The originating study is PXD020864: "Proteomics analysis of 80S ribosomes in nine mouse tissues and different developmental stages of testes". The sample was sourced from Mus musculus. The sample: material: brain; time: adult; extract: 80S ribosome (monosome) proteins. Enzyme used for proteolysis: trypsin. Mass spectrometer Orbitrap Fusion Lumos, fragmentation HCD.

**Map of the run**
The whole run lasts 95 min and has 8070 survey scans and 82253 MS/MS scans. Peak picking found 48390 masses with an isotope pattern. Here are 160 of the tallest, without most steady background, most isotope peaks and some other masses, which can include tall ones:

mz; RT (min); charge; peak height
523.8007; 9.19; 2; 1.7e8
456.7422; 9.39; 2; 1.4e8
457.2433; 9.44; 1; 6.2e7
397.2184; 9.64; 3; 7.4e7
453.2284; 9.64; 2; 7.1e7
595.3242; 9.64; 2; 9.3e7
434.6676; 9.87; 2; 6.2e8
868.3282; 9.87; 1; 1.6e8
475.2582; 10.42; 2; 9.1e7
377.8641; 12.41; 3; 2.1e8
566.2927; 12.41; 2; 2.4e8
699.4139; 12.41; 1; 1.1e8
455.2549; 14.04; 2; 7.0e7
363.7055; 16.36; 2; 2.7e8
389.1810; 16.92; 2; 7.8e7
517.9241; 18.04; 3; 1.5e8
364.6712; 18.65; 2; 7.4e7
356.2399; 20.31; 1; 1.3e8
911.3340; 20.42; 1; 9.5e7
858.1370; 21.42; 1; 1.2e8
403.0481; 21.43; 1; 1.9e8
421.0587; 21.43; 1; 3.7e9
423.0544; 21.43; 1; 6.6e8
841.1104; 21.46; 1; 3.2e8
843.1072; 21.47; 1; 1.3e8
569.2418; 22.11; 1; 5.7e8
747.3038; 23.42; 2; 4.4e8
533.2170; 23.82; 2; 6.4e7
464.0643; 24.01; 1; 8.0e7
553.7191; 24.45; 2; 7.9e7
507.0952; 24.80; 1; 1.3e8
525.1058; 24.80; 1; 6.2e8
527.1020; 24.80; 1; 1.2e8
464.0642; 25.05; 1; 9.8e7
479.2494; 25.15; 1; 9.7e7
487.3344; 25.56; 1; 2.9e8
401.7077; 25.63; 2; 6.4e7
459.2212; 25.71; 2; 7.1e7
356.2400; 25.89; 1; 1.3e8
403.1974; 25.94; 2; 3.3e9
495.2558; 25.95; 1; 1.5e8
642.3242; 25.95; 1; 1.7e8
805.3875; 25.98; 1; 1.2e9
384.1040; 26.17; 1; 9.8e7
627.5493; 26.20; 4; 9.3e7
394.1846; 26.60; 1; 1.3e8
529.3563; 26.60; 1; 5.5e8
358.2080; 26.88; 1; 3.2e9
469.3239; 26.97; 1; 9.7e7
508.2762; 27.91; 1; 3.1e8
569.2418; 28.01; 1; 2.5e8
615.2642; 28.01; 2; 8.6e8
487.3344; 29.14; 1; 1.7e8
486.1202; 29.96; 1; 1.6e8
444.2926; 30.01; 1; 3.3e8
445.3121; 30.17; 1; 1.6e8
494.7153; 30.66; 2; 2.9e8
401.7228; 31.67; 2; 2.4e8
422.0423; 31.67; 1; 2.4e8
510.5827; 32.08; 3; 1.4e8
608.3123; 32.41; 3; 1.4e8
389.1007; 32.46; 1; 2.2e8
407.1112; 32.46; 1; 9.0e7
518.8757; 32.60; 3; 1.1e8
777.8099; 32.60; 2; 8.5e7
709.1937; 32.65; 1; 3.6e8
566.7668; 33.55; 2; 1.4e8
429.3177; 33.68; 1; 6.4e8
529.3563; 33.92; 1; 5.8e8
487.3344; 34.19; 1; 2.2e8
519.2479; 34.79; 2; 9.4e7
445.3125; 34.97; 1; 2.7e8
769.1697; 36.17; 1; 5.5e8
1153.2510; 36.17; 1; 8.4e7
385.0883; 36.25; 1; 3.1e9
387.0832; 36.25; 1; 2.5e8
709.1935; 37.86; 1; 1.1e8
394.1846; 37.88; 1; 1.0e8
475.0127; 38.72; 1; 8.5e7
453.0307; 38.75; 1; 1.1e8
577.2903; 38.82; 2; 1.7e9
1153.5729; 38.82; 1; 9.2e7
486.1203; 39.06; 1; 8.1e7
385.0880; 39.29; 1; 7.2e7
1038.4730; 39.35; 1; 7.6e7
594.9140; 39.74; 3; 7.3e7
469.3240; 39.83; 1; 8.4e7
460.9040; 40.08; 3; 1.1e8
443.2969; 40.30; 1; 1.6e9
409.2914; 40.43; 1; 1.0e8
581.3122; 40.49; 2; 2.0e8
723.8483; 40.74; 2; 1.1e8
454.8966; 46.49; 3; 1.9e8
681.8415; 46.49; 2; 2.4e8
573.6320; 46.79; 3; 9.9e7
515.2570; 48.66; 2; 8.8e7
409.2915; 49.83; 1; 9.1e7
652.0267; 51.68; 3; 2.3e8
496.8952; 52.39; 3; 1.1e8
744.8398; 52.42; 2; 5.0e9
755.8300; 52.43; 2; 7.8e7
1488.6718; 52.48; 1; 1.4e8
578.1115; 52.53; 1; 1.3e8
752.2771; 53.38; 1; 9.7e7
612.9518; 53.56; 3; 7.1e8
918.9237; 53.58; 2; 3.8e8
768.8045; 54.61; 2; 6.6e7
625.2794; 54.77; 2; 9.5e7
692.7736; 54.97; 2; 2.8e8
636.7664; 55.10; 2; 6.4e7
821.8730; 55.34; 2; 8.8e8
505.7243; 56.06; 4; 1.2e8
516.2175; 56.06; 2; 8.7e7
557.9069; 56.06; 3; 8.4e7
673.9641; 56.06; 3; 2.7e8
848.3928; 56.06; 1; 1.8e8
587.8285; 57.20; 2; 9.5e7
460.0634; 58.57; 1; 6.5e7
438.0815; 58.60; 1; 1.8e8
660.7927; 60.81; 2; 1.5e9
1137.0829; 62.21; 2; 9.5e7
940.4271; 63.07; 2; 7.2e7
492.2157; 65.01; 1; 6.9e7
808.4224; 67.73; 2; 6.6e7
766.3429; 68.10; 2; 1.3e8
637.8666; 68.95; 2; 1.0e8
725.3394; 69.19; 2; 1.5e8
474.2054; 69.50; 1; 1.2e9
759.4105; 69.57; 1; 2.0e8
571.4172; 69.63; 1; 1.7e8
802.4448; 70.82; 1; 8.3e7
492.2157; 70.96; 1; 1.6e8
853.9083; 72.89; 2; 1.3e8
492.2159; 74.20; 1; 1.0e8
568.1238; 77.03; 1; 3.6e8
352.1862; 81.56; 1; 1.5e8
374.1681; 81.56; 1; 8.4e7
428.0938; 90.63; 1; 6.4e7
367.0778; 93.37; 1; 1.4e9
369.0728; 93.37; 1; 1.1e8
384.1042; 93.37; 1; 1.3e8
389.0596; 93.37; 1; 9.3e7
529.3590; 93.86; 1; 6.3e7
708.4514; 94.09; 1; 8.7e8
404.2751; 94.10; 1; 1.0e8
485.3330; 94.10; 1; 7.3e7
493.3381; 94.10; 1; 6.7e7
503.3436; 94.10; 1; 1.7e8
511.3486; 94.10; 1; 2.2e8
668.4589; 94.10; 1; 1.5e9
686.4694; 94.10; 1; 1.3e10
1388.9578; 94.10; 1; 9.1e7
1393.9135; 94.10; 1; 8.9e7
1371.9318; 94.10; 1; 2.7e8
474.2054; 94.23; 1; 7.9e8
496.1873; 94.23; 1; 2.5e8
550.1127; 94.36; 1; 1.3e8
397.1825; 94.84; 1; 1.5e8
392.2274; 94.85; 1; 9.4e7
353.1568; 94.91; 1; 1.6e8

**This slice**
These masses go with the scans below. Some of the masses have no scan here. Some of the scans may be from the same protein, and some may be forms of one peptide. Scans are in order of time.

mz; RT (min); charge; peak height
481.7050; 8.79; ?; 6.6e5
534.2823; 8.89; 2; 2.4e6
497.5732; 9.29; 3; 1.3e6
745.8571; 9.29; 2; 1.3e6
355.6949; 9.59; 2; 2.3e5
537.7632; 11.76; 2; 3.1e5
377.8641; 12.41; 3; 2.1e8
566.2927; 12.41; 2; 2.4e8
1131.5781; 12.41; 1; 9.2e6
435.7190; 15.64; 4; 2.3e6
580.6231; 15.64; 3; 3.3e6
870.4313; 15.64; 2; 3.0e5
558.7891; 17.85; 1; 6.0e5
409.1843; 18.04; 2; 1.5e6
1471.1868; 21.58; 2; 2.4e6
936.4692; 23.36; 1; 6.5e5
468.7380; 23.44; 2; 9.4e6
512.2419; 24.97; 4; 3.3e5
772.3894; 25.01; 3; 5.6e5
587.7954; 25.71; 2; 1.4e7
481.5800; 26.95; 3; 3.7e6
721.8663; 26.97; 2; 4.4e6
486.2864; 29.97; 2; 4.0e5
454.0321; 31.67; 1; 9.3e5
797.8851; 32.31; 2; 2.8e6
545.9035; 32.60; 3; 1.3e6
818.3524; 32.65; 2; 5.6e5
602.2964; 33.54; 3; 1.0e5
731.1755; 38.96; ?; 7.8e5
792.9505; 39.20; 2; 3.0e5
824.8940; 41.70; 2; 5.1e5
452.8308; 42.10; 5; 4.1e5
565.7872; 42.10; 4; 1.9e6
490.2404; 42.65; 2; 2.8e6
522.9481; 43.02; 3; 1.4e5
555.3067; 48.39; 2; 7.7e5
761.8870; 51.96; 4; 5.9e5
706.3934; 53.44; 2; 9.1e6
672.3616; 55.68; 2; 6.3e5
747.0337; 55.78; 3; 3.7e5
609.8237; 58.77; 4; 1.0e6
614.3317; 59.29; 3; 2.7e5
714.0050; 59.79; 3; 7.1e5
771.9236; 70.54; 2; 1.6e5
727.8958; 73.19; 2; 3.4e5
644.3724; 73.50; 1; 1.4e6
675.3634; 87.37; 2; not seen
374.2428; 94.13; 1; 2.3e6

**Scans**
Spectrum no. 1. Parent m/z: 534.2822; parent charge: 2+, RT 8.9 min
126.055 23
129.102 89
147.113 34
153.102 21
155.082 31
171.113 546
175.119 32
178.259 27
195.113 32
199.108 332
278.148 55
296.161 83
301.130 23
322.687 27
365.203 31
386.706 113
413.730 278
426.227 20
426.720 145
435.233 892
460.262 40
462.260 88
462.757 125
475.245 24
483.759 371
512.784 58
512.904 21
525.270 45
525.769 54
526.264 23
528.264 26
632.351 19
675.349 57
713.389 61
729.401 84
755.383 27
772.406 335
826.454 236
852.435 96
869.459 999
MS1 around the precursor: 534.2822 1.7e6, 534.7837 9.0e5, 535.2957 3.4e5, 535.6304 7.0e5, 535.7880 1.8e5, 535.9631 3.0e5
Sequence: TPPPSQGK(+43.01)GR
Certainty: 0.80
Could also be: none in contention
Source protein: Isoform 4 of Myelin basic protein (Mbp, P04370-4), if the peptide is right
Peak annotations:
- 171.113: a_2
- 175.119: y_1
- 195.113: internal PP
- 199.108: b_2
- 278.148: b_3-H2O
- 296.161: b_3
- 386.706: y_7++
- 426.227: y_8-H2O++
- 426.720: y_8-NH3++
- 435.233: y_8++
- 460.262: y_4
- 475.245: y_9-NH3++
- 483.759: y_9++
- 525.769: precursor-NH3++
- 675.349: y_6
- 755.383: y_7-NH3
- 772.406: y_7
- 852.435: y_8-NH3
- 869.459: y_8

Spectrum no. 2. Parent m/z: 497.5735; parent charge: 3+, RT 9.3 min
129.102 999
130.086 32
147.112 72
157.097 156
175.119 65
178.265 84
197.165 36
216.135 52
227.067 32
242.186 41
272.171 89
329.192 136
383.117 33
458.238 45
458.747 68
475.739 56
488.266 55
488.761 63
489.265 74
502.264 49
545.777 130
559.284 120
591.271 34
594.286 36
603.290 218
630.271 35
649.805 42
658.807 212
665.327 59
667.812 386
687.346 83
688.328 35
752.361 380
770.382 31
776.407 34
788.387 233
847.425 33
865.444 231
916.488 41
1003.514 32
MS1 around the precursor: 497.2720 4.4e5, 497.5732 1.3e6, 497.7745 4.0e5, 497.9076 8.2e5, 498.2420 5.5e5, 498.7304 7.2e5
Sequence: GVEDSSKTQTEGPR
Certainty: 0.99
Could also be: none in contention
Source protein: Proline-rich transmembrane protein 2 (Prrt2, E9PUL5)
Peak annotations:
- 129.102: a_2
- 157.097: b_2
- 175.119: y_1
- 216.135: internal SK
- 272.171: y_2
- 329.192: y_3
- 458.238: y_4
- 458.747: y_8++
- 502.264: y_9++
- 545.777: y_10++
- 559.284: y_5
- 594.286: y_11-H2O++
- 603.290: y_11++
- 649.805: b_13-H2O++
- 658.807: b_13++
- 667.812: y_12++
- 687.346: y_6
- 770.382: y_7-H2O
- 788.387: y_7
- 916.488: y_8
- 1003.514: y_9

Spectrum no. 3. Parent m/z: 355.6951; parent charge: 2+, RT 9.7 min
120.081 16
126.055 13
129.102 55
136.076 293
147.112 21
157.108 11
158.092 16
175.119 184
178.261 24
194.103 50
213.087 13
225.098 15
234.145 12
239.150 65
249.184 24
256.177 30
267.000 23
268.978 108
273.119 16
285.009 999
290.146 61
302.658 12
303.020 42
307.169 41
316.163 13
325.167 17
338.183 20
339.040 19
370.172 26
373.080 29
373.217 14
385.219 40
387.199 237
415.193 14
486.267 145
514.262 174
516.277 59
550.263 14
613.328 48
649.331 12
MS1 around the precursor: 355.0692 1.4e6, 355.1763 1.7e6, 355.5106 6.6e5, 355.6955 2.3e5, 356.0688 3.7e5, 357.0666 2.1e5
Sequence: PPPSQGK
Certainty: 0.55
Could also be: none in contention
Source protein: Isoform 4 of Myelin basic protein (Mbp, P04370-4) (or a close relative), if the peptide is right
Peak annotations:
- 129.102: y_1-H2O
- 147.112: y_1
- 307.169: y_6++
- 516.277: y_5
- 613.328: y_6

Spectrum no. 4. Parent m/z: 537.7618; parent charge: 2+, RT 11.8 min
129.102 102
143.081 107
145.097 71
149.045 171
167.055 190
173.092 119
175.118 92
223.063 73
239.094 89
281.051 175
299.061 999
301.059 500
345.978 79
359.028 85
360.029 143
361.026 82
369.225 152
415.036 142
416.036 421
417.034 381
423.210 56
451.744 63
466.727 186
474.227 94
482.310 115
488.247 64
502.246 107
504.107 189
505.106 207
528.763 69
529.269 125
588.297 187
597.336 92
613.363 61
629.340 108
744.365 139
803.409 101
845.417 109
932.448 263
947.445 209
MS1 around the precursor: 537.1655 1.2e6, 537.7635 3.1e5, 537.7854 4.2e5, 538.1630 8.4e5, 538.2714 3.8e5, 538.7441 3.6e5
Sequence: AASTDYYKR
Certainty: 0.99
Could also be: none in contention
Source protein: Pyruvate dehydrogenase E1 component subunit alpha, somatic form, mitochondrial (Pdha1, P35486)
Peak annotations:
- 143.081: b_2
- 175.118: y_1
- 423.210: y_6++
- 466.727: y_7++
- 502.246: y_8++
- 528.763: precursor-H2O++
- 629.340: y_4
- 744.365: y_5
- 845.417: y_6
- 932.448: y_7

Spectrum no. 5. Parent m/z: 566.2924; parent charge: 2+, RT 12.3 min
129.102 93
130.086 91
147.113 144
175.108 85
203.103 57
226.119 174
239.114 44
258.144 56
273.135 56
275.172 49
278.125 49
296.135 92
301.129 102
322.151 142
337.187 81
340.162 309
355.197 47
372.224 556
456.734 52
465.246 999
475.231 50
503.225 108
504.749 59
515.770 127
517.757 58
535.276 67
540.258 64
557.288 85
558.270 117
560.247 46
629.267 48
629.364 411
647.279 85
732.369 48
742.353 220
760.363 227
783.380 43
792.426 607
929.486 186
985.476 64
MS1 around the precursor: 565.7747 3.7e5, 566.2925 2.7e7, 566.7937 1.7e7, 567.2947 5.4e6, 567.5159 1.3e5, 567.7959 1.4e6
Sequence: TTHYGSLPQK
Certainty: 0.99
Could also be: none in contention
Source protein: Isoform 4 of Myelin basic protein (Mbp, P04370-4) (or a close relative)
Peak annotations:
- 129.102: y_1-H2O
- 130.086: y_1-NH3
- 147.113: y_1
- 175.108: a_2
- 203.103: b_2
- 226.119: internal PQ
- 239.114: internal TH
- 258.144: y_2-NH3
- 273.135: internal HY-CO
- 275.172: y_2
- 301.129: internal HY
- 322.151: b_3-H2O
- 340.162: b_3
- 355.197: y_3-NH3
- 372.224: y_3
- 456.734: y_8-NH3++
- 465.246: y_8++
- 475.231: a_4
- 503.225: b_4
- 515.770: y_9++
- 557.288: precursor-H2O++
- 560.247: b_5
- 629.267: b_6-H2O
- 629.364: y_6
- 647.279: b_6
- 732.369: a_7
- 742.353: b_7-H2O
- 760.363: b_7
- 792.426: y_7
- 929.486: y_8
- 985.476: b_9

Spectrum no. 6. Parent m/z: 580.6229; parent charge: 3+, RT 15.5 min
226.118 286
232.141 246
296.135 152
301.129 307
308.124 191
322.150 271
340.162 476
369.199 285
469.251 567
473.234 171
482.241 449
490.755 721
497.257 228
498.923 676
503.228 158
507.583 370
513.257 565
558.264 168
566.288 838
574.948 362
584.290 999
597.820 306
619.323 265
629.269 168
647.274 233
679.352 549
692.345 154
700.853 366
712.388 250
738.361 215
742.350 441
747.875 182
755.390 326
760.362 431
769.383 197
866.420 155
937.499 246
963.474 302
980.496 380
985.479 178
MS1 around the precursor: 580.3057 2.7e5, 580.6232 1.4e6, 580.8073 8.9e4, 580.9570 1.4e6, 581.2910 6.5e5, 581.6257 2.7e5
Compared with scan 5, the neutral mass is about 608.28 Da heavier. The peaks in common include that scan's b_3, b_4, b_6, b_7 and b_9. Shifted by that mass, divided by the ion's charge: scan 5's y_1 to 755.390 (y_6 here), y_3 to 980.496 (y_8 here), y_8++ to 769.383 (y_13++ here).
Sequence: TTHYGSLPQK(+43.01)SQHGR
Certainty: 0.90
Could also be: none in contention
Source protein: Isoform 4 of Myelin basic protein (Mbp, P04370-4) (or a close relative)
Peak annotations:
- 226.118: internal PQ
- 232.141: y_2
- 301.129: internal HY
- 308.124: internal YGS
- 322.150: b_3-H2O
- 340.162: b_3
- 369.199: y_3
- 482.241: y_8-NH3++
- 490.755: y_8++
- 497.257: y_4
- 503.228: b_4
- 513.257: y_13+++
- 574.948: precursor-NH3+++
- 584.290: y_5
- 619.323: y_11++
- 629.269: b_6-H2O
- 647.274: b_6
- 692.345: y_12-NH3++
- 700.853: y_12++
- 738.361: y_6-NH3
- 742.350: b_7-H2O
- 755.390: y_6
- 760.362: b_7
- 769.383: y_13++
- 866.420: y_7-NH3
- 963.474: y_8-NH3
- 980.496: y_8
- 985.479: b_9

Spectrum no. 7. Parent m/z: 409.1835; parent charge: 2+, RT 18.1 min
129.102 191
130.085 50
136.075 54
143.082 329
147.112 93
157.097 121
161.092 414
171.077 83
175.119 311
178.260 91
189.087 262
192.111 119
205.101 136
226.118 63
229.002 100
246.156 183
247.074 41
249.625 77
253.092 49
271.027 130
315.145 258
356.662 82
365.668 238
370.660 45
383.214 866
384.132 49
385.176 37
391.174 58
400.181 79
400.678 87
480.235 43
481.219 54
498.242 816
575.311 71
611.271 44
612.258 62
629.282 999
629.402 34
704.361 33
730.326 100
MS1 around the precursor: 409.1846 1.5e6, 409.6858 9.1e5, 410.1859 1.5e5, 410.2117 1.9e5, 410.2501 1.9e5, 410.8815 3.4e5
Sequence: STMDHAR
Certainty: 0.99
Could also be: none in contention
Source protein: Isoform 4 of Myelin basic protein (Mbp, P04370-4) (or a close relative)
Peak annotations:
- 161.092: a_2
- 171.077: b_2-H2O
- 175.119: y_1
- 189.087: b_2
- 246.156: y_2
- 247.074: internal MD
- 249.625: y_4++
- 253.092: internal DH
- 315.145: y_5++
- 356.662: y_6-H2O++
- 365.668: y_6++
- 383.214: y_3
- 384.132: internal MDH
- 400.181: precursor-H2O++
- 480.235: y_4-H2O
- 481.219: y_4-NH3
- 498.242: y_4
- 611.271: y_5-H2O
- 612.258: y_5-NH3
- 629.282: y_5
- 730.326: y_6

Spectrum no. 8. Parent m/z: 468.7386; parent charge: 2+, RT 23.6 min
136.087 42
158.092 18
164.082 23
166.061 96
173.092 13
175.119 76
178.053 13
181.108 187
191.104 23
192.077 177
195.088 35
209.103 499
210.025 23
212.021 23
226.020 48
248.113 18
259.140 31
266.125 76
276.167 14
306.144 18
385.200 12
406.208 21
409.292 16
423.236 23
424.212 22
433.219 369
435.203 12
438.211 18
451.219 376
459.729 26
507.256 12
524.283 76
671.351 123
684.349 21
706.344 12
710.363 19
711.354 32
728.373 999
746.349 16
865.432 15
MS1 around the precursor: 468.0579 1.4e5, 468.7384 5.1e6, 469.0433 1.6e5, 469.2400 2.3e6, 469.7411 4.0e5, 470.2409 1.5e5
Sequence: AHGFTFTR
Certainty: 0.99
Could also be: none in contention
Source protein: Pyruvate dehydrogenase E1 component subunit alpha, somatic form, mitochondrial (Pdha1, P35486)
Peak annotations:
- 158.092: y_1-NH3
- 175.119: y_1
- 181.108: a_2
- 195.088: internal HG
- 209.103: b_2
- 248.113: b_3-H2O
- 259.140: y_2-NH3
- 266.125: b_3
- 276.167: y_2
- 306.144: internal GFT
- 406.208: y_3-NH3
- 423.236: y_3
- 424.212: y_7-H2O++
- 433.219: y_7++
- 459.729: precursor-H2O++
- 507.256: y_4-NH3
- 524.283: y_4
- 671.351: y_5
- 710.363: y_6-H2O
- 728.373: y_6
- 865.432: y_7

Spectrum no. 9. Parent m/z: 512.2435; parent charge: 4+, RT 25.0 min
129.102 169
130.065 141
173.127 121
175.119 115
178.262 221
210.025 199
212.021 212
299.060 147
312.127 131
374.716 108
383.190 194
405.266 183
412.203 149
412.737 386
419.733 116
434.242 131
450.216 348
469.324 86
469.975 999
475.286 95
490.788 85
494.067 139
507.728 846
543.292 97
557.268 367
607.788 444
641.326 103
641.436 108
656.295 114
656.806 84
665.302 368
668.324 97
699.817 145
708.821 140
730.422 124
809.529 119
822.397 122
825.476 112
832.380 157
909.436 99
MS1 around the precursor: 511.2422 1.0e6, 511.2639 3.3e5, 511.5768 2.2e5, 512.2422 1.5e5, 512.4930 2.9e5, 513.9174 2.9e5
Sequence: KVEWSSDTVDNEHMGRR
Certainty: 0.99
Could also be: none in contention
Source protein: E3 ubiquitin-protein ligase PPP1R11 (Ppp1r11, A5A4Y9)
Peak annotations:
- 175.119: y_1
- 450.216: y_7++
- 507.728: y_8++
- 543.292: b_4
- 557.268: y_9++
- 607.788: y_10++
- 656.295: y_11-H2O++
- 665.302: y_11++
- 699.817: y_12-H2O++
- 708.821: y_12++
- 832.380: b_7

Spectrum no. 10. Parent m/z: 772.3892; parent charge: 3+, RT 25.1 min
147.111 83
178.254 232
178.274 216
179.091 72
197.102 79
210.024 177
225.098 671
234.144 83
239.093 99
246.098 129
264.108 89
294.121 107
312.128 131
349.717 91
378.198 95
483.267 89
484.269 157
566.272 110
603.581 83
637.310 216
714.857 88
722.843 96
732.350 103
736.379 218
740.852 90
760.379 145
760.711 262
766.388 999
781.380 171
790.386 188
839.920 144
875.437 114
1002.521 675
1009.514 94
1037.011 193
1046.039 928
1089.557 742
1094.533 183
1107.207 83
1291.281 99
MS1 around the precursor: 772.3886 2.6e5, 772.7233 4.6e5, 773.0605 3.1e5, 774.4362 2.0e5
Sequence: HSSPVGRPSVGSASSSVVASTSGSK
Certainty: 0.90
Could also be: none in contention
Source protein: CAP-Gly domain-containing linker protein 2 (Clip2, Q9Z0H8)
Peak annotations:
- 147.111: y_1
- 197.102: a_2
- 225.098: b_2
- 234.144: y_2
- 294.121: b_3-H2O
- 312.128: b_3
- 378.198: y_4
- 566.272: y_6
- 637.310: y_7
- 732.350: b_16-NH3++
- 736.379: y_8
- 740.852: b_16++
- 766.388: precursor-H2O+++
- 781.380: b_17-H2O++
- 790.386: b_17++
- 839.920: b_18++
- 875.437: b_19++
- 1002.521: y_22++
- 1009.514: y_11
- 1037.011: y_23-H2O++
- 1046.039: y_23++
- 1089.557: y_24++

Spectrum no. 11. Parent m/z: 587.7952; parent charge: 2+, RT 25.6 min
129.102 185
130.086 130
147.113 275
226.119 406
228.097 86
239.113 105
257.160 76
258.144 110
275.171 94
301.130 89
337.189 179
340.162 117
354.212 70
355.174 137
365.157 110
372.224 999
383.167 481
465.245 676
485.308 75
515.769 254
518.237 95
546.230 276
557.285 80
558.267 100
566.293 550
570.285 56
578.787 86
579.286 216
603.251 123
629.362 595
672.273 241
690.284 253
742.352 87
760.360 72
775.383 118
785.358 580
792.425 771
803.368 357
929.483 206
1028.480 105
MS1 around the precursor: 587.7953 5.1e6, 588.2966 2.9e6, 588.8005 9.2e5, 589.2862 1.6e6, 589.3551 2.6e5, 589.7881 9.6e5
Against scan 5, the neutral mass is about 43.01 Da heavier. The peaks in common include scan 5's y_1, y_2, y_3, y_6, y_7, y_8, y_8++ and y_9++. Shifted by that mass: scan 5's b_3 to 383.167, b_4 to 546.230, b_5 to 603.251, b_6 to 690.284, b_7 to 803.368.
Sequence: (+43.01)-TTHYGSLPQK
Certainty: 0.90
Could also be: none in contention
Source protein: Isoform 4 of Myelin basic protein (Mbp, P04370-4) (or a close relative)
Peak annotations:
- 129.102: y_1-H2O
- 130.086: y_1-NH3
- 147.113: y_1
- 226.119: internal PQ
- 228.097: b_2-H2O
- 239.113: internal TH
- 257.160: y_2-H2O
- 258.144: y_2-NH3
- 275.171: y_2
- 301.130: internal HY
- 354.212: y_3-H2O
- 355.174: a_3
- 365.157: b_3-H2O
- 372.224: y_3
- 383.167: b_3
- 465.245: y_8++
- 485.308: y_4
- 515.769: y_9++
- 518.237: a_4
- 546.230: b_4
- 578.787: precursor-H2O++
- 579.286: precursor-NH3++
- 603.251: b_5
- 629.362: y_6
- 672.273: b_6-H2O
- 690.284: b_6
- 785.358: b_7-H2O
- 792.425: y_7
- 803.368: b_7
- 929.483: y_8
- 1028.480: b_9

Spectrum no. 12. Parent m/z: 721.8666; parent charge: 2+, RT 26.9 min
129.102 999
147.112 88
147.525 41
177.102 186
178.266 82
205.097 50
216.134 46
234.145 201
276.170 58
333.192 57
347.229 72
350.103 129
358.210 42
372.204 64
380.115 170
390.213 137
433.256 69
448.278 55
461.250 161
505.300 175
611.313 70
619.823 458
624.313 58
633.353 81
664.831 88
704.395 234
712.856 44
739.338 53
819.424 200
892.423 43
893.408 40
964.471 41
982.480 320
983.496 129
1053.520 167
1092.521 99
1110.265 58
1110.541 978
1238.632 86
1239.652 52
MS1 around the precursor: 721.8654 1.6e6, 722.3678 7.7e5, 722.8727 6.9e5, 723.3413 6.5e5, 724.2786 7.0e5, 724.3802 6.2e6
Sequence: GFKGAYDAQGTLSK
Certainty: 0.99
Could also be: none in contention
Source protein: Isoform 4 of Myelin basic protein (Mbp, P04370-4) (or a close relative)
Peak annotations:
- 129.102: y_1-H2O
- 147.112: y_1
- 177.102: a_2
- 205.097: b_2
- 216.134: y_2-H2O
- 234.145: y_2
- 276.170: internal FK
- 333.192: b_3
- 347.229: y_3
- 372.204: b_4-H2O
- 390.213: b_4
- 433.256: a_5
- 448.278: y_4
- 461.250: b_5
- 505.300: y_5
- 611.313: y_12-NH3++
- 619.823: y_12++
- 624.313: b_6
- 633.353: y_6
- 704.395: y_7
- 712.856: precursor-H2O++
- 739.338: b_7
- 819.424: y_8
- 964.471: y_9-H2O
- 982.480: y_9
- 1053.520: y_10
- 1092.521: y_11-H2O
- 1110.541: y_11
- 1238.632: y_12

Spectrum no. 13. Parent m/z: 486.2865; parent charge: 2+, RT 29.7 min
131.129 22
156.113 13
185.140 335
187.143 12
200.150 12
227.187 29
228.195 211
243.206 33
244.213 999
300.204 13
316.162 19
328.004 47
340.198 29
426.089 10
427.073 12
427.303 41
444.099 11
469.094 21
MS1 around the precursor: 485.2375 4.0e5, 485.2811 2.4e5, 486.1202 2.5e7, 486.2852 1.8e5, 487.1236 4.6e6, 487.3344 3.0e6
Sequence: GSGKVPWLK
Certainty: 0.60
Could also be: none in contention
Source protein: Isoform 4 of Myelin basic protein (Mbp, P04370-4), if the peptide is right
Peak annotations: nothing assigned

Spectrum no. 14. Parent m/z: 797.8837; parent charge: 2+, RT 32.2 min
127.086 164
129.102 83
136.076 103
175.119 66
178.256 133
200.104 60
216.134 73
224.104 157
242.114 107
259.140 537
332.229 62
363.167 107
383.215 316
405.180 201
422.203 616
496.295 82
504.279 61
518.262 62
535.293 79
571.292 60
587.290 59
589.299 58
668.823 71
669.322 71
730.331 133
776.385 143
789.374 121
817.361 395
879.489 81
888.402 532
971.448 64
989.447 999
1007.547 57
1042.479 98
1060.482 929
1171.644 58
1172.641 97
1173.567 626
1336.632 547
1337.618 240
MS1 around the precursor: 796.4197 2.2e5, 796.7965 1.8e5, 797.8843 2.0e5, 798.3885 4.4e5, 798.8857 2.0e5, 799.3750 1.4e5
Sequence: (+43.01)-SKYLATASTMDHAR
Certainty: 0.45
Could also be: SK(+43.01)YLATASTMDHAR (0.45)
The fragments leave the site open.
Source protein: Isoform 4 of Myelin basic protein (Mbp, P04370-4) (or a close relative)
Peak annotations, assuming the first:
- 136.076: imm Y
- 175.119: y_1
- 242.114: b_2-NH3
- 259.140: b_2
- 383.215: y_3
- 405.180: b_3-NH3
- 422.203: b_3
- 518.262: b_4-NH3
- 535.293: b_4
- 587.290: y_11++
- 589.299: b_5-NH3
- 668.823: y_12++
- 669.322: y_12++ isotope
- 730.331: y_6
- 789.374: precursor-NH3++
- 817.361: y_7
- 888.402: y_8
- 989.447: y_9
- 1042.479: y_10-H2O
- 1060.482: y_10
- 1173.567: y_11
- 1336.632: y_12

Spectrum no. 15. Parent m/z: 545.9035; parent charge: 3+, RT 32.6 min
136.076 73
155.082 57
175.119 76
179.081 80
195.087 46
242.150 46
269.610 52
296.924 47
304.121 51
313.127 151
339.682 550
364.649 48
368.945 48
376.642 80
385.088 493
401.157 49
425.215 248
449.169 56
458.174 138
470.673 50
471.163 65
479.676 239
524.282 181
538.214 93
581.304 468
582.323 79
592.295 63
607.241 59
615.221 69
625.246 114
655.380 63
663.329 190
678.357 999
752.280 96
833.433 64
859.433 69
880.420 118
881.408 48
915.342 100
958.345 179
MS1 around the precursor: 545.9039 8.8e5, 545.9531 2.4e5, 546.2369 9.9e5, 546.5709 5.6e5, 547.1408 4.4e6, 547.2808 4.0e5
Sequence: (+43.01)-YHGHSMSDPGVSYR
Certainty: 0.90
Could also be: none in contention
Source protein: Pyruvate dehydrogenase E1 component subunit alpha, somatic form, mitochondrial (Pdha1, P35486)
Peak annotations:
- 136.076: imm Y
- 155.082: internal PG
- 175.119: y_1
- 179.081: a_1
- 195.087: internal HG
- 269.610: b_4++
- 304.121: b_5-H2O++
- 313.127: b_5++
- 339.682: y_6++
- 401.157: b_3
- 425.215: y_3
- 470.673: b_8-H2O++
- 479.676: b_8++
- 524.282: y_4
- 538.214: b_4
- 581.304: y_5
- 607.241: b_5-H2O
- 625.246: b_5
- 678.357: y_6
- 880.420: y_8
- 958.345: b_8

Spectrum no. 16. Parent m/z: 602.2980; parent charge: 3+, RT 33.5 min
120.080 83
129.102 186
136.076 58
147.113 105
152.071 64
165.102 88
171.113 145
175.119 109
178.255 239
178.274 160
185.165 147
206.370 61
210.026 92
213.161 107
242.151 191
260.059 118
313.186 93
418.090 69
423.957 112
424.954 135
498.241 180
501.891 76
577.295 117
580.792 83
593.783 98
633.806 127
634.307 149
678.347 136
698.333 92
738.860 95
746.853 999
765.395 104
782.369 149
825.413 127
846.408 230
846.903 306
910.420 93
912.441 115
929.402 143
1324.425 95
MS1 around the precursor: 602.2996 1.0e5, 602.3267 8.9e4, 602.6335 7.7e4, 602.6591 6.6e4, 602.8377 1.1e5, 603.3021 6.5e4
Sequence: LGAAPEEESAYVAGERR
Certainty: 0.90
Could also be: none in contention
Source protein: NSFL1 cofactor p47 (Nsfl1c, Q9CZ44)
Peak annotations:
- 136.076: imm Y
- 171.113: b_2
- 175.119: y_1
- 242.151: b_3
- 313.186: b_4
- 633.806: y_11++
- 634.307: y_11++ isotope
- 698.333: y_12++
- 746.853: y_13++
- 782.369: y_14++
- 846.408: y_16++
- 846.903: y_16++ isotope

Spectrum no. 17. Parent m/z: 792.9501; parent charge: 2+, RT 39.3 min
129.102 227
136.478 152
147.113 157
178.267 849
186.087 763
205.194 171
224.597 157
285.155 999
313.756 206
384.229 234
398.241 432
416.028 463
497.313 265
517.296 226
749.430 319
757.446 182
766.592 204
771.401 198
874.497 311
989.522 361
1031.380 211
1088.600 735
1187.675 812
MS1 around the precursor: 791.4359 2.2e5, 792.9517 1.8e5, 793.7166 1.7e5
Sequence: ANVIVVDTQKQLEK
Certainty: 0.99
Could also be: none in contention
Source protein: Long-chain-fatty-acid--CoA ligase ACSBG1 (Acsbg1, Q99PU5)
Peak annotations:
- 129.102: y_1-H2O
- 147.113: y_1
- 186.087: b_2
- 285.155: b_3
- 398.241: b_4
- 497.313: b_5
- 517.296: y_4
- 757.446: y_13++
- 874.497: y_7
- 989.522: y_8
- 1088.600: y_9
- 1187.675: y_10

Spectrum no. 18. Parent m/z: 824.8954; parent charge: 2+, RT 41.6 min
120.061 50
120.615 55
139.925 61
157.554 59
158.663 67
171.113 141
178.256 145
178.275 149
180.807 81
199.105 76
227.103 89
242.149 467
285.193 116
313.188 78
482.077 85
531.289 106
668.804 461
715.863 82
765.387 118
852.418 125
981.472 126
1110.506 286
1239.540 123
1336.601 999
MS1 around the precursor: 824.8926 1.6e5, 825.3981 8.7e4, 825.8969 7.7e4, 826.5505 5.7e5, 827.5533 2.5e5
Against scan 16, this peptide measures about 156.10 Da lighter. Shared peaks include that scan's b_2, b_3 and b_4. Shifted by that mass, divided by the ion's charge: scan 16's y_13++ to 668.804 (y_12++ here).
Sequence: LGAAPEEESAYVAGER
Certainty: 0.99
Could also be: none in contention
Source protein: NSFL1 cofactor p47 (Nsfl1c, Q9CZ44)
Peak annotations:
- 171.113: b_2
- 227.103: internal PE
- 242.149: b_3
- 285.193: a_4
- 313.188: b_4
- 531.289: y_5
- 668.804: y_12++
- 765.387: y_7
- 852.418: y_8
- 981.472: y_9
- 1110.506: y_10
- 1239.540: y_11
- 1336.601: y_12

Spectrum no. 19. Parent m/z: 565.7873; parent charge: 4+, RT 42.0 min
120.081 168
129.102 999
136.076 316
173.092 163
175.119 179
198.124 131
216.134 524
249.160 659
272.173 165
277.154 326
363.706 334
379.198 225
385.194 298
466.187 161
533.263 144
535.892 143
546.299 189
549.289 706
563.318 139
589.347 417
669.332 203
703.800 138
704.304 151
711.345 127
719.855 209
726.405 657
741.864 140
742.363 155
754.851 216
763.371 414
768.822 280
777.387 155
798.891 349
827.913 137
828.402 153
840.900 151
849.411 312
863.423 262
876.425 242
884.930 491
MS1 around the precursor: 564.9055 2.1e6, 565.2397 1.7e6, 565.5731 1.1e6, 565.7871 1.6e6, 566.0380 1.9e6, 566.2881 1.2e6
Sequence: SKYLATASTMDHAR(+0.98)HGFLPR
Certainty: 0.90
Could also be: none in contention
Source protein: Isoform 4 of Myelin basic protein (Mbp, P04370-4) (or a close relative)
Peak annotations:
- 120.081: imm F
- 136.076: imm Y
- 173.092: internal AT
- 175.119: y_1
- 198.124: b_2-H2O
- 216.134: b_2
- 249.160: internal YL-CO
- 272.173: y_2
- 277.154: internal YL
- 363.706: y_6++
- 379.198: b_3
- 546.299: y_9++
- 563.318: b_5
- 589.347: y_5
- 669.332: y_11++
- 711.345: y_12-NH3++
- 719.855: y_12++
- 726.405: y_6
- 754.851: y_13-NH3++
- 763.371: y_13++
- 798.891: y_14++
- 840.900: y_15-NH3++
- 849.411: y_15++
- 876.425: y_16-NH3++
- 884.930: y_16++

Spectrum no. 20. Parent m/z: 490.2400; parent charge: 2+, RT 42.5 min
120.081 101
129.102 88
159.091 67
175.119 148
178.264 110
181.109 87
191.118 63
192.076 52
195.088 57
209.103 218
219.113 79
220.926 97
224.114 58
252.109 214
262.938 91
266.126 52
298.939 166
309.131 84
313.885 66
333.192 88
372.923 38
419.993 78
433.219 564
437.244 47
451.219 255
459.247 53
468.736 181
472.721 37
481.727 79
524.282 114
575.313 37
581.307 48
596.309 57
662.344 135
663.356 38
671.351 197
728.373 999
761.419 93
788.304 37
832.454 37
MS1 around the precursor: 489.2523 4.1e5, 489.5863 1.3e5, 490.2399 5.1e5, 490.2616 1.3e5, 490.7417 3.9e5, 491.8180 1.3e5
Compared with scan 8, the neutral mass is about 43.00 Da heavier. The peaks in common include that scan's y_1, y_4, y_5, y_6 and y_7++. Moved by the same mass: scan 8's b_2 to 252.109, b_3 to 309.131.
Sequence: (+43.01)-AHGFTFTR
Certainty: 0.85
Could also be: none in contention
Source protein: Pyruvate dehydrogenase E1 component subunit alpha, somatic form, mitochondrial (Pdha1, P35486)
Peak annotations:
- 120.081: imm F
- 175.119: y_1
- 195.088: internal HG
- 224.114: a_2
- 252.109: b_2
- 309.131: b_3
- 433.219: y_7++
- 481.727: precursor-NH3++
- 524.282: y_4
- 671.351: y_5
- 728.373: y_6

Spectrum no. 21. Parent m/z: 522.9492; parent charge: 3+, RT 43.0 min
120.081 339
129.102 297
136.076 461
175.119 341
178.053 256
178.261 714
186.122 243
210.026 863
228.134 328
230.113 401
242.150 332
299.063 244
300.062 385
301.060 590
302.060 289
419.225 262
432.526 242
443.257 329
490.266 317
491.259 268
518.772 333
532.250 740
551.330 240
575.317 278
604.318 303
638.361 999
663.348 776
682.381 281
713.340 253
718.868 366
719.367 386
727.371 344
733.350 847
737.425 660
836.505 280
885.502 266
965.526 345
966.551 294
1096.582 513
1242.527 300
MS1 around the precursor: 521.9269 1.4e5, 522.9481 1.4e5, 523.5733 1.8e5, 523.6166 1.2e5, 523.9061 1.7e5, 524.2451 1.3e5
Sequence: IQTQMEVVSTFKR
Certainty: 0.99
Could also be: none in contention
Source protein: Calcium-transporting ATPase (Atp2b3, A2ALL9)
Peak annotations:
- 120.081: imm F
- 175.119: y_1
- 242.150: b_2
- 551.330: y_4
- 638.361: y_5
- 663.348: y_11++
- 718.868: y_12-NH3++
- 719.367: y_12-NH3++ isotope
- 727.371: y_12++
- 737.425: y_6
- 836.505: y_7
- 1096.582: y_9

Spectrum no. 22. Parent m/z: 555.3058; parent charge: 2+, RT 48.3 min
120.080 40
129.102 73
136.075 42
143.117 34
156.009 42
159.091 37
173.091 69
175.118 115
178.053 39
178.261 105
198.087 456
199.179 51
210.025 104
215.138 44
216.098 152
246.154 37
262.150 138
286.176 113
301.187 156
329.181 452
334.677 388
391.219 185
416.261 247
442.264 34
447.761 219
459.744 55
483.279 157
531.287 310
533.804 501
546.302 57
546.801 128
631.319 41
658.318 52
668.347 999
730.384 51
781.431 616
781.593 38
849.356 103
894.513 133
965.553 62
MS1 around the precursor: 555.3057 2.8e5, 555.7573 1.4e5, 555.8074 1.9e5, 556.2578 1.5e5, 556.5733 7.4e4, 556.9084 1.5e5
Sequence: (+43.01)-TALIHDGLAR
Certainty: 0.90
Could also be: none in contention
Source protein: Small ribosomal subunit protein eS12 (Rps12, P63323)
Peak annotations:
- 175.118: y_1
- 198.087: b_2-H2O
- 216.098: b_2
- 246.154: y_2
- 301.187: a_3
- 329.181: b_3
- 334.677: y_6++
- 391.219: y_7++
- 416.261: y_4
- 442.264: b_4
- 447.761: y_8++
- 483.279: y_9++
- 531.287: y_5
- 546.302: precursor-H2O++
- 668.347: y_6
- 781.431: y_7
- 894.513: y_8
- 965.553: y_9

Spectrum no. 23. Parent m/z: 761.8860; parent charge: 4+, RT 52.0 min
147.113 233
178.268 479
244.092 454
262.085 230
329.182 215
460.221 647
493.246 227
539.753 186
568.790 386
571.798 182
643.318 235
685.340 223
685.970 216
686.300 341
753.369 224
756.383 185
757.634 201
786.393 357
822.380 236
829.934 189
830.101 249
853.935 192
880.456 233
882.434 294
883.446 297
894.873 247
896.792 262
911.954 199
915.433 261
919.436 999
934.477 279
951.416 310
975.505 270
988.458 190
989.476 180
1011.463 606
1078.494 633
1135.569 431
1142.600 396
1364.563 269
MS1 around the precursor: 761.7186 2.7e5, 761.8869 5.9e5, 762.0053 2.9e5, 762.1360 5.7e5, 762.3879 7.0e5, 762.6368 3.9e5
Sequence: GADINAPDKH(+15.99)HITPLLSAVYEGHVSC(+57.02)VK
Certainty: 0.15
Could also be: GADINAPDKHH(+15.99)ITPLLSAVYEGHVSC(+57.02)VK (0.15); GADINAP(+15.99)DKHHITPLLSAVYEGHVSC(+57.02)VK (0.05)
The fragments leave the site open.
Source protein: Myotrophin (Mtpn, P62774), if the peptide is right
Peak annotations, assuming the first:
- 147.113: y_1
- 244.092: b_3
- 493.246: y_4
- 539.753: y_9++
- 643.318: b_12++
- 757.634: precursor-NH3++++
- 786.393: y_7
- 829.934: y_15++
- 880.456: y_16++
- 882.434: b_9
- 896.792: y_24+++
- 915.433: y_8
- 934.477: b_18++
- 975.505: b_19-NH3++
- 1078.494: y_9

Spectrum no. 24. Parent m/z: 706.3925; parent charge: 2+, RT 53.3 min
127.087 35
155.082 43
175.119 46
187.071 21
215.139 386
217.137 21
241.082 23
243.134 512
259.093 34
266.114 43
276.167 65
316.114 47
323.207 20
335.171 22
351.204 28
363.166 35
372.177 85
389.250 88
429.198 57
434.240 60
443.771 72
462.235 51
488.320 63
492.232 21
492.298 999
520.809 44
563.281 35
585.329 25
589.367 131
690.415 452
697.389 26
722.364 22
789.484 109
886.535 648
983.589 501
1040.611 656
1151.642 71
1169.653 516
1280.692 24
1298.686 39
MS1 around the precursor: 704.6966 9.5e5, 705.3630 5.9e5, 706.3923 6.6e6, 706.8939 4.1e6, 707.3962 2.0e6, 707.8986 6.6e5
Sequence: LEEGPPVTTVLTR
Certainty: 0.99
Could also be: none in contention
Source protein: Pyruvate dehydrogenase E1 component subunit alpha, somatic form, mitochondrial (Pdha1, P35486)
Peak annotations:
- 127.087: internal GP-CO
- 155.082: internal GP
- 175.119: y_1
- 187.071: internal EG
- 215.139: a_2
- 241.082: internal EE-H2O
- 243.134: b_2
- 259.093: internal EE
- 276.167: y_2
- 316.114: internal EEG
- 351.204: internal GPPV
- 372.177: b_3
- 389.250: y_3
- 429.198: b_4
- 443.771: y_8++
- 488.320: y_4
- 492.298: y_9++
- 520.809: y_10++
- 585.329: y_11++
- 589.367: y_5
- 690.415: y_6
- 697.389: precursor-H2O++
- 789.484: y_7
- 886.535: y_8
- 983.589: y_9
- 1040.611: y_10
- 1151.642: y_11-H2O
- 1169.653: y_11
- 1280.692: y_12-H2O
- 1298.686: y_12

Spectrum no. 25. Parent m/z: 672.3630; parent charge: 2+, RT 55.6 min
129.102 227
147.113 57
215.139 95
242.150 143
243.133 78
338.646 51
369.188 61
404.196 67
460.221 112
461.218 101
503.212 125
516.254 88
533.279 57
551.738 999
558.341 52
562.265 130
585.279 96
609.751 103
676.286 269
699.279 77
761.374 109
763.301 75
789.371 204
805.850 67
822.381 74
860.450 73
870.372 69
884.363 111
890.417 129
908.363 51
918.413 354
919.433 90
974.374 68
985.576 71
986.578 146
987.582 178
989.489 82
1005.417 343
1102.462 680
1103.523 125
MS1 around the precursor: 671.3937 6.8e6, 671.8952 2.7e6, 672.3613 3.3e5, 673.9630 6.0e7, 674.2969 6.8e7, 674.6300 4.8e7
Sequence: LQLEDQVTELR
Certainty: 0.90
Could also be: none in contention
Source protein: Calcium-binding and coiled-coil domain-containing protein 1 (Calcoco1, Q8CGU1)
Peak annotations:
- 242.150: b_2
- 860.450: y_7
- 989.489: y_8

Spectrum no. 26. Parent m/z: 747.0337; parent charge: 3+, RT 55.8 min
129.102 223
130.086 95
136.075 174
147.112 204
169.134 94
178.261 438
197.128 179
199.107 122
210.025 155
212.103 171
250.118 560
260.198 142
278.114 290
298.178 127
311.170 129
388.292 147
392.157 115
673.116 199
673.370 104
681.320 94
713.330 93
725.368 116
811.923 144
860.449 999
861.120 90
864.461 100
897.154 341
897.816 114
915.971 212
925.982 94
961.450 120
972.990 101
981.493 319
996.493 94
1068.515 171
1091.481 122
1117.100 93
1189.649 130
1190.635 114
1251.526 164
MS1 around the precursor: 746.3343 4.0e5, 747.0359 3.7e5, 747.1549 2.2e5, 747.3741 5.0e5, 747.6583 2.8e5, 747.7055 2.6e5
Sequence: NYNQPSEVTDRYDLGQVIK
Certainty: 0.90
Could also be: none in contention
Source protein: CaM kinase-like vesicle-associated protein (Camkv, Q3UHL1)
Peak annotations:
- 129.102: y_1-H2O
- 130.086: y_1-NH3
- 136.075: imm Y
- 147.112: y_1
- 250.118: a_2
- 260.198: y_2
- 278.114: b_2
- 392.157: b_3
- 811.923: y_14++
- 860.449: y_15++
- 915.971: y_16-NH3++
- 972.990: y_17-NH3++
- 981.493: y_17++

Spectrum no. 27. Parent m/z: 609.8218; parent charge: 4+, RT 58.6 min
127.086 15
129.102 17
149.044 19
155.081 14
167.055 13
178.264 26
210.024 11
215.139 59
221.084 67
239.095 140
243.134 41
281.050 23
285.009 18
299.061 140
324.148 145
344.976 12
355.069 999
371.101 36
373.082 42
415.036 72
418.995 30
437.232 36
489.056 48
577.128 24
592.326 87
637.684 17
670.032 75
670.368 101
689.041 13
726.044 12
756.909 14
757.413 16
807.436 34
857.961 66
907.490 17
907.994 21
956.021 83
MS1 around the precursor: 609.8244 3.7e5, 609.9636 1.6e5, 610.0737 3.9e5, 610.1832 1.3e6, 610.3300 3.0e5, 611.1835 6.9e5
Sequence: LEEGPPVTTVLTREDGLKYYR
Certainty: 0.90
Could also be: none in contention
Source protein: Pyruvate dehydrogenase E1 component subunit alpha, somatic form, mitochondrial (Pdha1, P35486)
Peak annotations:
- 215.139: a_2
- 243.134: b_2
- 637.684: y_16+++
- 670.032: y_17+++
- 670.368: y_17+++ isotope
- 689.041: y_18+++
- 756.909: y_12++
- 757.413: y_12++ isotope
- 807.436: y_13++
- 857.961: y_14++
- 907.490: y_15++
- 907.994: y_15++ isotope
- 956.021: y_16++

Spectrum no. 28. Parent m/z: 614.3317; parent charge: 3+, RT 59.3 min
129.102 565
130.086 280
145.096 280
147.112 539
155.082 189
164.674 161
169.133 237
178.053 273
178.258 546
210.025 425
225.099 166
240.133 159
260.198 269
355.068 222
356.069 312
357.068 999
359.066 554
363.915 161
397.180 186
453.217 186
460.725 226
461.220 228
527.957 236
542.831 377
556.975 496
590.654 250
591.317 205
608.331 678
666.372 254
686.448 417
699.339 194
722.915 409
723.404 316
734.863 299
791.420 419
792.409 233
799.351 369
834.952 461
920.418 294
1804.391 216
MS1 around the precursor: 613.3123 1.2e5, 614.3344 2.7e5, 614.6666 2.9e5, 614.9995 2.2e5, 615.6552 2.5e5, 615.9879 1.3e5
Sequence: ATSHIC(+57.02)EVEKEIALLK
Certainty: 0.99
Could also be: none in contention
Source protein: CAP-Gly domain-containing linker protein 2 (Clip2, Q9Z0H8)
Peak annotations:
- 129.102: y_1-H2O
- 130.086: y_1-NH3
- 145.096: a_2
- 147.112: y_1
- 155.082: b_2-H2O
- 260.198: y_2
- 397.180: b_4
- 556.975: y_14+++
- 590.654: y_15+++
- 608.331: precursor-H2O+++
- 666.372: y_11++
- 686.448: y_6
- 699.339: b_12++
- 722.915: y_12++
- 734.863: b_13++
- 799.351: b_7
- 834.952: y_14++

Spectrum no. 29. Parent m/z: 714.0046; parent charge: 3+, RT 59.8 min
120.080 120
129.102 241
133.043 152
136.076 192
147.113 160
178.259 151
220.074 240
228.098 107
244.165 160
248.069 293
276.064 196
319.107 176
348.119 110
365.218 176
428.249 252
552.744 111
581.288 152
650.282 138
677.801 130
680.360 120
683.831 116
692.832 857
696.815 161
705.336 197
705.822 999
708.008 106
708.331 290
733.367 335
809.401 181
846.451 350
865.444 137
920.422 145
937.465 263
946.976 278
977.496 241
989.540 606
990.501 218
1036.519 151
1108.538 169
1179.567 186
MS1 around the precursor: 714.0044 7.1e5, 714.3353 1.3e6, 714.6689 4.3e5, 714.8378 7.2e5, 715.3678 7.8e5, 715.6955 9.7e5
Sequence: C(+57.02)SYDEHAKLVQEVTDFAK
Certainty: 0.99
Could also be: none in contention
Source protein: Albumin (Alb, P07724)
Peak annotations:
- 120.080: imm F
- 129.102: y_1-H2O
- 133.043: a_1
- 136.076: imm Y
- 147.113: y_1
- 220.074: a_2
- 248.069: b_2
- 365.218: y_3
- 552.744: b_9++
- 581.288: y_5
- 680.360: y_6
- 708.008: precursor-H2O+++
- 708.331: precursor-NH3+++
- 809.401: y_7
- 865.444: y_15++
- 920.422: y_8-NH3
- 937.465: y_8
- 946.976: y_16++
- 990.501: y_17++
- 1036.519: y_9

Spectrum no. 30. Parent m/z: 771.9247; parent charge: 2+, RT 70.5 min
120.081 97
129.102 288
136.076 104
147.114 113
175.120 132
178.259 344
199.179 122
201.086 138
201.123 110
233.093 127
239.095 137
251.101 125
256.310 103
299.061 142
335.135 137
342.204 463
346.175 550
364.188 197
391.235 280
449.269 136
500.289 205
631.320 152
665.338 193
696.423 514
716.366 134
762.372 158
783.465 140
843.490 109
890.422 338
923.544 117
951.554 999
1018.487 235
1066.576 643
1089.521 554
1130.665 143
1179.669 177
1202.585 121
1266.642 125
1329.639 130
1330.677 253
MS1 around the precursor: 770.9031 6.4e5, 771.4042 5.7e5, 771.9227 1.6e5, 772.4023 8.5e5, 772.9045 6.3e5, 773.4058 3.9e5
Sequence: YSLIDPASPPELLK
Certainty: 0.99
Could also be: none in contention
Source protein: CAP-Gly domain-containing linker protein 2 (Clip2, Q9Z0H8)
Peak annotations:
- 129.102: y_1-H2O
- 136.076: imm Y
- 147.114: y_1
- 233.093: b_2-H2O
- 251.101: b_2
- 346.175: b_3-H2O
- 364.188: b_3
- 696.423: y_6
- 783.465: y_7
- 951.554: y_9
- 1066.576: y_10
- 1179.669: y_11
Likely interfering peptide: LDLIAQQMMPEVR (2+, m/z 772.40): y_1 175.120, b_3 342.204, y_5 631.320, y_7 890.422, y_8 1018.487, y_9 1089.521

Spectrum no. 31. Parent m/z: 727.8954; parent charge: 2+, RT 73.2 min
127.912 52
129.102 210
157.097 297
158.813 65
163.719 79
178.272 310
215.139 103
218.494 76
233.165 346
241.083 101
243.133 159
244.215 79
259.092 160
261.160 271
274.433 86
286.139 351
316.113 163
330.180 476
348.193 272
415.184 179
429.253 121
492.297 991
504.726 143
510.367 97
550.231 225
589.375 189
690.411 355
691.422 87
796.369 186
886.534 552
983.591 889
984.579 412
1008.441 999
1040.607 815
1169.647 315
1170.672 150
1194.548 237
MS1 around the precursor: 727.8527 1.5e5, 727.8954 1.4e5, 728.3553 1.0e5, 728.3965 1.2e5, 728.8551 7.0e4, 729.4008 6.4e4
Compared with scan 24, this peptide measures about 43.01 Da heavier. Recurring here: scan 24's y_5, y_6, y_8, y_9, y_9++, y_10 and y_11. Shifted by that mass: scan 24's b_2 to 286.139, b_3 to 415.184.
Sequence: (+43.01)-LEEGPPVTTVLTR
Certainty: 0.85
Could also be: none in contention
Source protein: Pyruvate dehydrogenase E1 component subunit alpha, somatic form, mitochondrial (Pdha1, P35486)
Peak annotations:
- 129.102: a_1
- 157.097: b_1
- 215.139: internal LT
- 241.083: internal EE-H2O
- 259.092: internal EE
- 286.139: b_2
- 316.113: internal EEG
- 415.184: b_3
- 492.297: y_9++
- 589.375: y_5
- 690.411: y_6
- 886.534: y_8
- 983.591: y_9
- 1040.607: y_10
- 1169.647: y_11

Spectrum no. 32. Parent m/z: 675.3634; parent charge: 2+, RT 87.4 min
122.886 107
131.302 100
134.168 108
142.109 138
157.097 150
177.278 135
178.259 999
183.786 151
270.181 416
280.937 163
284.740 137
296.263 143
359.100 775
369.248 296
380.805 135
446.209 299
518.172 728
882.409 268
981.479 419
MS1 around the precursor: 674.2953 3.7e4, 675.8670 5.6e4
Sequence: no confident match

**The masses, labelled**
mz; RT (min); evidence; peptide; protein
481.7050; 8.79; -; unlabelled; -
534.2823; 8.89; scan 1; TPPPSQGK(+43.01)GR (uncertain); Mbp, if the peptide is right
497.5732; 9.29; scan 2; GVEDSSKTQTEGPR; Prrt2
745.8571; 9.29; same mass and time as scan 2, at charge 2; GVEDSSKTQTEGPR; Prrt2
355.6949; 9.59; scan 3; PPPSQGK (uncertain); Mbp (or a close relative), if the peptide is right
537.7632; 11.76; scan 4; AASTDYYKR; Pdha1
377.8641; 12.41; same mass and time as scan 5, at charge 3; TTHYGSLPQK; Mbp (or a close relative)
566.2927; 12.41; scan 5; TTHYGSLPQK; Mbp (or a close relative)
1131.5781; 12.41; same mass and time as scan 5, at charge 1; TTHYGSLPQK; Mbp (or a close relative)
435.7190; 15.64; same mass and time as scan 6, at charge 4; TTHYGSLPQK(+43.01)SQHGR; Mbp (or a close relative)
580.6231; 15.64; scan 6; TTHYGSLPQK(+43.01)SQHGR; Mbp (or a close relative)
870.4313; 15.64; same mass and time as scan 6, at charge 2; TTHYGSLPQK(+43.01)SQHGR; Mbp (or a close relative)
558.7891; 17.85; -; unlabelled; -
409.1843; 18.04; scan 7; STMDHAR; Mbp (or a close relative)
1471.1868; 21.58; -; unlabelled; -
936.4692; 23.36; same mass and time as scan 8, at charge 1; AHGFTFTR; Pdha1
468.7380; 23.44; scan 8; AHGFTFTR; Pdha1
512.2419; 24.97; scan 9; KVEWSSDTVDNEHMGRR; Ppp1r11
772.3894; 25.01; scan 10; HSSPVGRPSVGSASSSVVASTSGSK; Clip2
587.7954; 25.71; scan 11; (+43.01)-TTHYGSLPQK; Mbp (or a close relative)
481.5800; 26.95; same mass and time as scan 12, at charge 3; GFKGAYDAQGTLSK; Mbp (or a close relative)
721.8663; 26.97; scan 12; GFKGAYDAQGTLSK; Mbp (or a close relative)
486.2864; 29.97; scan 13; GSGKVPWLK (uncertain); Mbp, if the peptide is right
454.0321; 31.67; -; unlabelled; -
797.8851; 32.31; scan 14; (+43.01)-SKYLATASTMDHAR (site uncertain); Mbp (or a close relative)
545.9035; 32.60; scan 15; (+43.01)-YHGHSMSDPGVSYR; Pdha1
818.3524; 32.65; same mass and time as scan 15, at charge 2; (+43.01)-YHGHSMSDPGVSYR; Pdha1
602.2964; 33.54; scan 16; LGAAPEEESAYVAGERR; Nsfl1c
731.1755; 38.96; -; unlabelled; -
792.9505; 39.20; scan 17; ANVIVVDTQKQLEK; Acsbg1
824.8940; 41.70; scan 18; LGAAPEEESAYVAGER; Nsfl1c
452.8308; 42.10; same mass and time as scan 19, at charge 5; SKYLATASTMDHAR(+0.98)HGFLPR; Mbp (or a close relative)
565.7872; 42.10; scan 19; SKYLATASTMDHAR(+0.98)HGFLPR; Mbp (or a close relative)
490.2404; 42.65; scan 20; (+43.01)-AHGFTFTR; Pdha1
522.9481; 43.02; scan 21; IQTQMEVVSTFKR; Atp2b3
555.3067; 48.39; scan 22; (+43.01)-TALIHDGLAR; Rps12
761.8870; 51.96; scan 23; GADINAPDKH(+15.99)HITPLLSAVYEGHVSC(+57.02)VK (only a guess); Mtpn, if the peptide is right
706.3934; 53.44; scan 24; LEEGPPVTTVLTR; Pdha1
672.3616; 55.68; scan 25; LQLEDQVTELR; Calcoco1
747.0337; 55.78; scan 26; NYNQPSEVTDRYDLGQVIK; Camkv
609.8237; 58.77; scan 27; LEEGPPVTTVLTREDGLKYYR; Pdha1
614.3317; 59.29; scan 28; ATSHIC(+57.02)EVEKEIALLK; Clip2
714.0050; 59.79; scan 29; C(+57.02)SYDEHAKLVQEVTDFAK; Alb
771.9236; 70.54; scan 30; YSLIDPASPPELLK; Clip2
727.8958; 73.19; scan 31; (+43.01)-LEEGPPVTTVLTR; Pdha1
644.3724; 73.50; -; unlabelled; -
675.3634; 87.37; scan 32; unlabelled; -
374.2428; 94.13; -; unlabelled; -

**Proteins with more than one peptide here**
- Scans 4, 8, 15, 20, 24, 27 and 31: 5 peptides of Pyruvate dehydrogenase E1 component subunit alpha, somatic form, mitochondrial (Pdha1, P35486). These scans cover residues 46-66, 120-127, 237-245 and 289-302 of its 390 residues.
- Scans 5, 6, 7, 11, 12, 14 and 19: 6 peptides of Isoform 4 of Myelin basic protein (Mbp, P04370-4). These scans cover residues 11-30, 89-103 and 164-177 of its 195 residues. Each could also come from a close relative. Scans 1, 3 and 13 may belong here too.
- Scans 10, 28 and 30: 3 peptides of CAP-Gly domain-containing linker protein 2 (Clip2, Q9Z0H8). These scans cover residues 16-40, 386-401 and 973-986 of its 1047 residues.
- Scans 16 and 18: 2 peptides of NSFL1 cofactor p47 (Nsfl1c, Q9CZ44). These scans cover residues 157-173 of its 370 residues.